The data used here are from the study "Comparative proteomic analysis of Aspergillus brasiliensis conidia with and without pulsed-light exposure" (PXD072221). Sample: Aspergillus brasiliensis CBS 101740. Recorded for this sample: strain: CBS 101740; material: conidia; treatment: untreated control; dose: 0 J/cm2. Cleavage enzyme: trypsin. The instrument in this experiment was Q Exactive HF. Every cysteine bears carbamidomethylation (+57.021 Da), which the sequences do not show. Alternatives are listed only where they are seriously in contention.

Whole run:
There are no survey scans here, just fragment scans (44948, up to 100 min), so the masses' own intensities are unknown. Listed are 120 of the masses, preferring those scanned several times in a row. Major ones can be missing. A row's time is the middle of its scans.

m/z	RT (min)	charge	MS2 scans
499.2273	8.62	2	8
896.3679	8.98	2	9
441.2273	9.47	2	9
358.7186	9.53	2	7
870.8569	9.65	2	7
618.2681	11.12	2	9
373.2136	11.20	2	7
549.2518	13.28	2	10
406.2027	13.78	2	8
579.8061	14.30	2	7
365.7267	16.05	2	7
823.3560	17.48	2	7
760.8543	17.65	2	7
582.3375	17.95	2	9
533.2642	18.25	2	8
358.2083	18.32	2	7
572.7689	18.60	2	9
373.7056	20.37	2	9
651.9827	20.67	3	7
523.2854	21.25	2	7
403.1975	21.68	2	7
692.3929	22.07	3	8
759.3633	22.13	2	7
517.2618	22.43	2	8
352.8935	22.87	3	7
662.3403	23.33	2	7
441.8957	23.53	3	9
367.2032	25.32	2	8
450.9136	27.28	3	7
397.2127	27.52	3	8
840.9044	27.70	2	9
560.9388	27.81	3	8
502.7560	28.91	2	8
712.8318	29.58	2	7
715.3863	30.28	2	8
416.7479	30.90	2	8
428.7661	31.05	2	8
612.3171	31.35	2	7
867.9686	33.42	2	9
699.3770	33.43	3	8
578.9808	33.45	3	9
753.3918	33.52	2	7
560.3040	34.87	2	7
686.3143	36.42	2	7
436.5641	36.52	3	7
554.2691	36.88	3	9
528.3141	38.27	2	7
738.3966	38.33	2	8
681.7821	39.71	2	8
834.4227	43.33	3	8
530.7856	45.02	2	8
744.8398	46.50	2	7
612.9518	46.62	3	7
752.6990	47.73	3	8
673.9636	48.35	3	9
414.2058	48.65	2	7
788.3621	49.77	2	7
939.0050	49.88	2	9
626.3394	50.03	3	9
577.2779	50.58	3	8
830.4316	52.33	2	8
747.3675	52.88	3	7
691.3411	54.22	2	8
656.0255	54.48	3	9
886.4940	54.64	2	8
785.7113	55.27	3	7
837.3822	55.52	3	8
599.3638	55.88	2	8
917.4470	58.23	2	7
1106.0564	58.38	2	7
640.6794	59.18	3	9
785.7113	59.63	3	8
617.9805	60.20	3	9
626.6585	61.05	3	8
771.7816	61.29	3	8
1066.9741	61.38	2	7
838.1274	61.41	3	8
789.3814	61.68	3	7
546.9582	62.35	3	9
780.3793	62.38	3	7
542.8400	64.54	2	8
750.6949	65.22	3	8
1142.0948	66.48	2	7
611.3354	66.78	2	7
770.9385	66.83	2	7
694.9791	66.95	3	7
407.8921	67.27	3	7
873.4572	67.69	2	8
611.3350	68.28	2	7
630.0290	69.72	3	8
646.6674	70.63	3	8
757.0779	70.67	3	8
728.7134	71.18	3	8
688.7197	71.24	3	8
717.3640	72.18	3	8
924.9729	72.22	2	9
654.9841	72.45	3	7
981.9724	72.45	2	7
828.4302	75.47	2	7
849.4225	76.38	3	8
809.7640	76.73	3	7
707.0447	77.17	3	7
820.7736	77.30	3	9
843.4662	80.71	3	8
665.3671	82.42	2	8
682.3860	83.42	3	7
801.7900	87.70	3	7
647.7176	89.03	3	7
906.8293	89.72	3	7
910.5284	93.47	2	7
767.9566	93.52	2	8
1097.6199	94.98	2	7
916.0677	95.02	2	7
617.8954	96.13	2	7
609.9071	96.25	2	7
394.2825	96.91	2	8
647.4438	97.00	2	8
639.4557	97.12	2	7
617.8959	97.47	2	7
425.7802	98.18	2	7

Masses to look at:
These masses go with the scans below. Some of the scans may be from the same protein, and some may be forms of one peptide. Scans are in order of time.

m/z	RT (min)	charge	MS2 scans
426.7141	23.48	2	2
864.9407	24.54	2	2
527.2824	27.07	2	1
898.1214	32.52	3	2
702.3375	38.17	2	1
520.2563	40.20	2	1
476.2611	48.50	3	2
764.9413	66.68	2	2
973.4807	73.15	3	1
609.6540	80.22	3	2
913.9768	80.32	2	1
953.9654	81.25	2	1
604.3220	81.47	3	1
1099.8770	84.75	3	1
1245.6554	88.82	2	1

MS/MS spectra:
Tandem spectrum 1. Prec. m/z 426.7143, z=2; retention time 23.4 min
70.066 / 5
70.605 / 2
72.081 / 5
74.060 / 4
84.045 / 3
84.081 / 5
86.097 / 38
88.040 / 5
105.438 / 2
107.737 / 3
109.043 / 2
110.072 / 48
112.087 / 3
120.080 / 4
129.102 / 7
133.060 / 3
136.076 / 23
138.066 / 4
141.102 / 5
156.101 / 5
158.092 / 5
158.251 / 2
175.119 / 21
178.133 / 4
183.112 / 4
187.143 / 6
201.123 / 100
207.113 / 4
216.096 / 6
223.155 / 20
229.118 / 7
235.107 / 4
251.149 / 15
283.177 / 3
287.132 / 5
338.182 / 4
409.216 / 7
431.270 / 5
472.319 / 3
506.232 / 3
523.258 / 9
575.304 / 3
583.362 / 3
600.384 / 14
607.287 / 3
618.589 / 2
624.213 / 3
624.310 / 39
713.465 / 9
Annotation: 175.12 (y1 +R) | 338.18 (y2 +Y) | 409.22 (y3 +A) | 523.26 (y4 +N) | 624.31 (y5 +T) | 229.12 (b2 +DI) | 158.09 (y1-NH3) | 506.23 (y4-NH3) | 607.29 (y5-NH3) | 88.04 (a1) | 201.12 (a2) | 207.11 (int AY-CO) | 216.10 (int TN) | 235.11 (int AY) | 287.13 (int TNA) | 74.06 (imm. T) | 86.10 (imm. L/I) | 112.09 (imm. R-NH3) | 136.08 (imm. Y)
Likeliest peptide: DITNAYR
Probability: 98%
Not ruled out: nothing close

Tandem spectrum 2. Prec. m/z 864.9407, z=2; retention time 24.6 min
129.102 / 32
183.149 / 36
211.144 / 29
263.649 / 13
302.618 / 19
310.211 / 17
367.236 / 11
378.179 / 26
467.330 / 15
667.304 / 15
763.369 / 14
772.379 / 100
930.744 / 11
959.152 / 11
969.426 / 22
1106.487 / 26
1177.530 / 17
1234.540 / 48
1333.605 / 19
Annotation: 378.18 (y3 +CAK) | 969.43 (y8) | 1106.49 (y9 +H) | 1177.53 (y10 +A) | 1234.54 (y11 +G) | 1333.61 (y12 +V) | 667.30 (y12^2) | 772.38 (y14^2 +PI) | 129.10 (y1-H2O) | 763.37 (y14-H2O^2) | 183.15 (int PI-CO) | 211.14 (int PI) | 310.21 (int PIV)
Likeliest peptide: GKPIVGAHSVEEFCAK
Probability: 90%
Not ruled out: nothing close

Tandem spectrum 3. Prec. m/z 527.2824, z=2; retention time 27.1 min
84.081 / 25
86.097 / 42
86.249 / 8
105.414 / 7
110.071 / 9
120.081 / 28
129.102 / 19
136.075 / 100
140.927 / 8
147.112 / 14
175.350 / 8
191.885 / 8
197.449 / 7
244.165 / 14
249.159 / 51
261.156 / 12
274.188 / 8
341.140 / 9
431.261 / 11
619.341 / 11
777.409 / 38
Annotation: 147.11 (y1 +K) | 261.16 (y3 +GG) | 431.26 (y5 +GL) | 619.34 (y7 +TS) | 777.41 (y9 +SA) | 129.10 (y1-H2O) | 249.16 (a2) | 84.08 (imm. K-NH3) | 86.10 (imm. L/I) | 136.08 (imm. Y)
Likeliest peptide: YLSATSGLGGK
Probability: 99%
Not ruled out: nothing close

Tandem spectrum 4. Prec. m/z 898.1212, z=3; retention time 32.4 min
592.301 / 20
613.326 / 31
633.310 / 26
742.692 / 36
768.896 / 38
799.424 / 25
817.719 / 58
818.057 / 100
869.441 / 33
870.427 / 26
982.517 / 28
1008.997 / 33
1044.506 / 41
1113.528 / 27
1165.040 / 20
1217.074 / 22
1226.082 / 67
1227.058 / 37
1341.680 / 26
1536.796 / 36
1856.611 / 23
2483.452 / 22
Annotation: 633.31 (y5) | 869.44 (y7 +HV) | 982.52 (y8 +I) | 613.33 (y10^2 +KD) | 1536.80 (y13 +PVD) | 768.90 (y13^2) | 1009.00 (y17^2) | 1044.51 (y18^2 +A) | 1226.08 (y21^2 +PEH) | 1217.07 (y21-H2O^2)
Likeliest peptide: IKPEHASETYPVDKDIHVNWTGR
Probability: 90%
Not ruled out: nothing close

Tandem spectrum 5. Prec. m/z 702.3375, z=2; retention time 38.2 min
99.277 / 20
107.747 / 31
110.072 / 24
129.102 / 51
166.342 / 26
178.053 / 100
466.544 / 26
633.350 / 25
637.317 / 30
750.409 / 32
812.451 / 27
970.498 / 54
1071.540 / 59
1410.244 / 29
Annotation: 750.41 (y6) | 970.50 (y8 +GY) | 1071.54 (y9 +T)
Likeliest peptide: GGAM(+15.99)TGYIYVEAR
Probability: 90%
Not ruled out: nothing close

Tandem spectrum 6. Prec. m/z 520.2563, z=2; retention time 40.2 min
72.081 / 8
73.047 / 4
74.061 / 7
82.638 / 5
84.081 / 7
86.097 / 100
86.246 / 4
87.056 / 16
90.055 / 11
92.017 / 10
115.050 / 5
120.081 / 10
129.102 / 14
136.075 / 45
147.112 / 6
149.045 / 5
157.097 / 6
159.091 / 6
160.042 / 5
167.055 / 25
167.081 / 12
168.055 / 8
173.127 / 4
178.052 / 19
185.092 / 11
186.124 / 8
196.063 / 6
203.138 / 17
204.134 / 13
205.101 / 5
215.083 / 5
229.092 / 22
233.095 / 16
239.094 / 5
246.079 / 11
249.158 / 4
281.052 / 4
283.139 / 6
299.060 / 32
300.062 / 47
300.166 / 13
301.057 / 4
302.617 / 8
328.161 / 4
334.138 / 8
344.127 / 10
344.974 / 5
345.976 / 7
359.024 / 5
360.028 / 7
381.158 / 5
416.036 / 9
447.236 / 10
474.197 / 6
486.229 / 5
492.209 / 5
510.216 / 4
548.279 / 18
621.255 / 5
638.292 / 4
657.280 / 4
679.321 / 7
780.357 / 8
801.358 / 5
Annotation: 90.06 (y1 +A) | 203.14 (y2 +I) | 115.05 (b2 +GG) | 229.09 (b3 +N) | 328.16 (b4 +V) | 486.23 (b6 +SA) | 657.28 (b8-NH3) | 87.06 (a2) | 300.17 (a4) | 72.08 (imm. V) | 74.06 (imm. T) | 86.10 (imm. L/I) | 136.08 (imm. Y)
Likeliest peptide: GGNVSASTYIA
Probability: 99%
Not ruled out: nothing close

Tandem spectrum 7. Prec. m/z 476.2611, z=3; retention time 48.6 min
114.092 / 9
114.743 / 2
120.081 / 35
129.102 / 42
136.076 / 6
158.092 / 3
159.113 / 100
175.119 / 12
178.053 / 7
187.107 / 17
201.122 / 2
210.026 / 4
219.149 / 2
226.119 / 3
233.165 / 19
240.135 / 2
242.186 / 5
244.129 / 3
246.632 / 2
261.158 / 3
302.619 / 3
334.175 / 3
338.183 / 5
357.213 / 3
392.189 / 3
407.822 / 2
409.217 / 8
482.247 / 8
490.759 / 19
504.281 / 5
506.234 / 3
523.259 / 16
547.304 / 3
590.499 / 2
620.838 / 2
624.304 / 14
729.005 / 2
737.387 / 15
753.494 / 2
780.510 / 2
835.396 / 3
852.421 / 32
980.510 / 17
Relative to scan 1, this peptide measures about 574.35 Da heavier. Recurring here: scan 1's y1, y2, y3, y4 and y5.
Annotation: 175.12 (y1 +R) | 338.18 (y2 +Y) | 409.22 (y3 +A) | 523.26 (y4 +N) | 624.30 (y5 +T) | 737.39 (y6 +I) | 852.42 (y7 +D) | 980.51 (y8 +K) | 490.76 (y8^2) | 547.30 (y9^2 +L) | 620.84 (y10^2 +F) | 187.11 (b2 +SV) | 334.18 (b3 +F) | 158.09 (y1-NH3) | 392.19 (y3-NH3) | 506.23 (y4-NH3) | 835.40 (y7-NH3) | 482.25 (y8-NH3^2) | 159.11 (a2) | 233.17 (int FL-CO) | 242.19 (int LK) | 244.13 (int KD) | 261.16 (int FL) | 357.21 (int LKD) | 504.28 (int FLKD) | 120.08 (imm. F) | 136.08 (imm. Y)
Likeliest peptide: SVFLKDITNAYR
Probability: 99%
Not ruled out: nothing close

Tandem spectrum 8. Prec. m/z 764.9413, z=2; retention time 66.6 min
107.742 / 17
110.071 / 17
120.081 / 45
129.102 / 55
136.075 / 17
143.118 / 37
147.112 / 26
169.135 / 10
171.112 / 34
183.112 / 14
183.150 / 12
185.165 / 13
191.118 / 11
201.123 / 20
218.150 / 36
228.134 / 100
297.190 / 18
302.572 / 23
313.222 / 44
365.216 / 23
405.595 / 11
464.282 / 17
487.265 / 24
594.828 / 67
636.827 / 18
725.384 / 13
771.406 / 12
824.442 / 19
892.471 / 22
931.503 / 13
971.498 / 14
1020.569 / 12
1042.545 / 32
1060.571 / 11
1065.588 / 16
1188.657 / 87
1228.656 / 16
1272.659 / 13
Annotation: 147.11 (y1 +K) | 218.15 (y2 +A) | 365.22 (y3 +F) | 464.28 (y4 +V) | 892.47 (y8) | 1020.57 (y9 +K) | 1188.66 (y11 +PA) | 594.83 (y11^2) | 171.11 (b2 +GL) | 228.13 (b3 +G) | 1065.59 (b11) | 129.10 (y1-H2O) | 201.12 (y2-NH3) | 143.12 (a2) | 297.19 (int PAK) | 120.08 (imm. F)
Likeliest peptide: GLGLPAKEIADVFAK
Probability: 99%
Not ruled out: nothing close

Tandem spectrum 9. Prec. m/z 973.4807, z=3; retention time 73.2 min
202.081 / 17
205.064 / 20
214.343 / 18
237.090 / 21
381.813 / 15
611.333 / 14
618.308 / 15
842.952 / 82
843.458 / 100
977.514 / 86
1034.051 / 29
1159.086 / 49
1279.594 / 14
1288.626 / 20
Annotation: 842.95 (y15^2) | 977.51 (y18^2 +PGD) | 1034.05 (y19^2 +L) | 1159.09 (y21^2 +SY) | 202.08 (b2 +NS) | 843.46 (y15^2+i)
Likeliest peptide: NSAAEESYLPGDPVEVFRGEQQGLIGR
Probability: 60%
Not ruled out: something unlisted (prob. 40%)

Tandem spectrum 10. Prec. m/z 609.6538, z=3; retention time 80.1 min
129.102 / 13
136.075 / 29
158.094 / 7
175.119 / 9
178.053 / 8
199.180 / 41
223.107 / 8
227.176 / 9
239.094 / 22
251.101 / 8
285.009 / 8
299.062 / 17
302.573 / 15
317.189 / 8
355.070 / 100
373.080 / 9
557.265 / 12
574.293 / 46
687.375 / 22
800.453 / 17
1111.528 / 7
Annotation: 175.12 (y1 +R) | 317.19 (y3 +AA) | 574.29 (y5 +QE) | 687.38 (y6 +I) | 800.45 (y7 +L) | 227.18 (b2 +II) | 158.09 (y1-NH3) | 557.27 (y5-NH3) | 199.18 (a2) | 223.11 (int SY-CO) | 251.10 (int SY) | 136.08 (imm. Y)
Likeliest peptide: IISYAQGFM(+15.99)LIQEAAR
Probability: 90%
Not ruled out: nothing close

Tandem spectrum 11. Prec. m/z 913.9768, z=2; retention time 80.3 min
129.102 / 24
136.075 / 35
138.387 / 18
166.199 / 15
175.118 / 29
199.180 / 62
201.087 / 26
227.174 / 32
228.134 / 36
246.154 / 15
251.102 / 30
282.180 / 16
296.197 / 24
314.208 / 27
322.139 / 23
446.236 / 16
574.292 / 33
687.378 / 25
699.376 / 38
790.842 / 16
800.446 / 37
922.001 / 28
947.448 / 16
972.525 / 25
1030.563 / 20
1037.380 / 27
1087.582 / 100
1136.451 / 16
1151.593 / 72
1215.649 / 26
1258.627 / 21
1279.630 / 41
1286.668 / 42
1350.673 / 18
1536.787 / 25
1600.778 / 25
The same neutral mass as scan 10, at another charge and at about the same time. Shared peaks include scan 10's b2, y1, y5 and y6.
Annotation: 175.12 (y1 +R) | 246.15 (y2 +A) | 446.24 (y4 +EA) | 574.29 (y5 +Q) | 687.38 (y6 +I) | 1151.59 (y10) | 1279.63 (y11 +Q) | 1350.67 (y12 +A) | 1600.78 (y14 +SY) | 227.17 (b2 +II) | 314.21 (b3 +S) | 1030.56 (y9-CH4SO) | 1087.58 (y10-CH4SO) | 1215.65 (y11-CH4SO) | 296.20 (b3-H2O) | 199.18 (a2) | 201.09 (int EA) | 251.10 (int SY) | 322.14 (int SYA) | 136.08 (imm. Y)
Likeliest peptide: IISYAQGFM(+15.99)LIQEAAR
Probability: 99%
Not ruled out: nothing close

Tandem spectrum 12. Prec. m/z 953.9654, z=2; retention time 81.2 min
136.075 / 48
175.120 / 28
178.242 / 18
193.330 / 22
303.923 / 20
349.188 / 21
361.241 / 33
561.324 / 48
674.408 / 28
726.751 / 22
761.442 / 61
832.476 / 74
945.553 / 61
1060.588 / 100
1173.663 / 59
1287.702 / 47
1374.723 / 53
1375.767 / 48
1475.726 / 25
Annotation: 361.24 (y3 +TLK) | 561.32 (y5 +AE) | 674.41 (y6 +L) | 761.44 (y7 +S) | 832.48 (y8 +A) | 945.55 (y9 +L) | 1060.59 (y10 +D) | 1173.66 (y11 +L) | 1287.70 (y12 +N) | 1374.72 (y13 +S)
Likeliest peptide: GSDDGTSNLDLASLAETLK
Probability: 99%
Not ruled out: nothing close

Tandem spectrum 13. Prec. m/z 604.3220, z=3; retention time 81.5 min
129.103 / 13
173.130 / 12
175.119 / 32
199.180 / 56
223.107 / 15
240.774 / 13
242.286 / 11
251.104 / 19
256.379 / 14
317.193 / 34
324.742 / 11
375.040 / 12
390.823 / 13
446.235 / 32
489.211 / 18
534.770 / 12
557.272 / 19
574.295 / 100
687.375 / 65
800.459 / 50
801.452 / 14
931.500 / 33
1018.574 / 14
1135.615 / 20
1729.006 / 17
Compared with scan 11, the neutral mass is about 15.99 Da lighter. The peaks in common include that scan's y1, y4, y5 and y6.
Annotation: 175.12 (y1 +R) | 317.19 (y3 +AA) | 446.24 (y4 +E) | 574.30 (y5 +Q) | 687.38 (y6 +I) | 800.46 (y7 +L) | 931.50 (y8 +M) | 557.27 (y5-NH3) | 199.18 (a2) | 223.11 (int SY-CO) | 251.10 (int SY)
Likeliest peptide: IISYAQGFMLIQEAAR
Probability: 99%
Not ruled out: nothing close

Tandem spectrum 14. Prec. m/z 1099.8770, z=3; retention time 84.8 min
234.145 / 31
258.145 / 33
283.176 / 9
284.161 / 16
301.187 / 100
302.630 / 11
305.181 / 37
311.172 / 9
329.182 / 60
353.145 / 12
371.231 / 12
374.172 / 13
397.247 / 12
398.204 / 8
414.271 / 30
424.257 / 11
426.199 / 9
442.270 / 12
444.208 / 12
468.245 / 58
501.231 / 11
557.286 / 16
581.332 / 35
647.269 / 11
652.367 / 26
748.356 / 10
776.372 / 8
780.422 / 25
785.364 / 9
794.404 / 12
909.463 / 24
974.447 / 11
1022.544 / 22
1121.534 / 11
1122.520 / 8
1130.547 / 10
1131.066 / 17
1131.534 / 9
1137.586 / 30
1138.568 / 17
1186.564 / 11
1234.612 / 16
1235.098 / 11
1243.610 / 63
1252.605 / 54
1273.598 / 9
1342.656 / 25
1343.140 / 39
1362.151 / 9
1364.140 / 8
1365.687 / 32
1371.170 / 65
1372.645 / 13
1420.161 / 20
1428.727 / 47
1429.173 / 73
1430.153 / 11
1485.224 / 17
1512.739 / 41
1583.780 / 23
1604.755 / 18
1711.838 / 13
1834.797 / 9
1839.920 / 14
Annotation: 234.15 (y2 +SK) | 305.18 (y3 +A) | 468.25 (y4 +Y) | 581.33 (y5 +L) | 652.37 (y6 +A) | 780.42 (y7 +Q) | 1022.54 (y9 +LE) | 1137.59 (y10 +D) | 1252.61 (y11 +D) | 1365.69 (y12 +I) | 1512.74 (y13 +F) | 1583.78 (y14 +A) | 1711.84 (y15 +Q) | 1839.92 (y16 +K) | 1130.55 (y20^2) | 1243.61 (y22^2 +PE) | 1342.66 (y24^2 +PT) | 1371.17 (y25^2 +G) | 1485.22 (y27^2 +LD) | 329.18 (b4) | 442.27 (b5 +L) | 557.29 (b6 +D) | 909.46 (b10) | 1234.61 (y11-H2O) | 748.36 (y13-NH3^2) | 1121.53 (y20-H2O^2) | 1235.10 (y22-NH3^2) | 1362.15 (y25-H2O^2) | 1420.16 (y26-NH3^2) | 311.17 (b4-H2O) | 424.26 (b5-H2O) | 794.40 (b9-H2O) | 785.36 (b16-NH3^2) | 1186.56 (b23-NH3^2) | 301.19 (a4) | 414.27 (a5) | 258.15 (int SGL) | 371.23 (int SGLL) | 374.17 (int PEF) | 647.27 (int PEFTGD)
Likeliest peptide: ASGLLDGPTPEFTGDKQAFIDDLEQALYASK
Probability: 99%
Not ruled out: nothing close

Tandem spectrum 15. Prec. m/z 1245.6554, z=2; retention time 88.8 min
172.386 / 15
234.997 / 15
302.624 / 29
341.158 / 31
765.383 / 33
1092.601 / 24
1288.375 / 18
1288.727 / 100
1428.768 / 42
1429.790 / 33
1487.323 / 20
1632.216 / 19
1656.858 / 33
Annotation: 765.38 (y7) | 1092.60 (y10 +TLI) | 1288.73 (y12 +PV) | 341.16 (b3-H2O)
Likeliest peptide: WTAINALDLGM(+15.99)PVTLIGEAVFSR
Probability: 60%
Not ruled out: something unlisted (prob. 40%)

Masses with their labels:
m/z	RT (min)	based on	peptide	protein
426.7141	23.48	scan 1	DITNAYR	6-phosphogluconate dehydrogenase, decarboxylating (A0A1L9V0W5)
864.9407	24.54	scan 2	GKPIVGAHSVEEFCAK	6-phosphogluconate dehydrogenase, decarboxylating (A0A1L9V0W5)
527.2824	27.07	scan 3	YLSATSGLGGK	Transcription elongation factor SPT5 (A0A1L9UHM2)
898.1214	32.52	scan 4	IKPEHASETYPVDKDIHVNWTGR	6-phosphogluconate dehydrogenase, decarboxylating (A0A1L9V0W5)
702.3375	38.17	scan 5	GGAM(+15.99)TGYIYVEAR	Transcription elongation factor SPT5 (A0A1L9UHM2)
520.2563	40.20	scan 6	GGNVSASTYIA	6-phosphogluconate dehydrogenase, decarboxylating (A0A1L9V0W5)
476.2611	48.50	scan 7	SVFLKDITNAYR	6-phosphogluconate dehydrogenase, decarboxylating (A0A1L9V0W5)
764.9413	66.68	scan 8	GLGLPAKEIADVFAK	6-phosphogluconate dehydrogenase, decarboxylating (A0A1L9V0W5)
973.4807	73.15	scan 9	NSAAEESYLPGDPVEVFRGEQQGLIGR (uncertain)	Transcription elongation factor SPT5 (A0A1L9UHM2), if the peptide is right
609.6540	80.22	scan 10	IISYAQGFM(+15.99)LIQEAAR	6-phosphogluconate dehydrogenase, decarboxylating (A0A1L9V0W5)
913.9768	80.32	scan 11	IISYAQGFM(+15.99)LIQEAAR	6-phosphogluconate dehydrogenase, decarboxylating (A0A1L9V0W5)
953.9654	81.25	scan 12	GSDDGTSNLDLASLAETLK	Transcription elongation factor SPT5 (A0A1L9UHM2)
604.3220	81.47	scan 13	IISYAQGFMLIQEAAR	6-phosphogluconate dehydrogenase, decarboxylating (A0A1L9V0W5)
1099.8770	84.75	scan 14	ASGLLDGPTPEFTGDKQAFIDDLEQALYASK	6-phosphogluconate dehydrogenase, decarboxylating (A0A1L9V0W5)
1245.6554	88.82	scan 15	WTAINALDLGM(+15.99)PVTLIGEAVFSR (uncertain)	6-phosphogluconate dehydrogenase, decarboxylating (A0A1L9V0W5), if the peptide is right

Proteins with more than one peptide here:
- Scans 1, 2, 4, 6, 7, 8, 10, 11, 13 and 14: 8 peptides of 6-phosphogluconate dehydrogenase, decarboxylating (ASPBRDRAFT_70964, A0A1L9V0W5). These scans cover residues 69-84, 227-241, 319-365, 388-399 and 475-508 of its 508 residues. Scan 15 may belong here too.
- Scans 3, 5 and 12: 3 peptides of Transcription elongation factor SPT5 (ASPBRDRAFT_605513, A0A1L9UHM2). These scans cover residues 114-126, 251-261 and 302-320 of its 452 residues. Scan 9 may belong here too.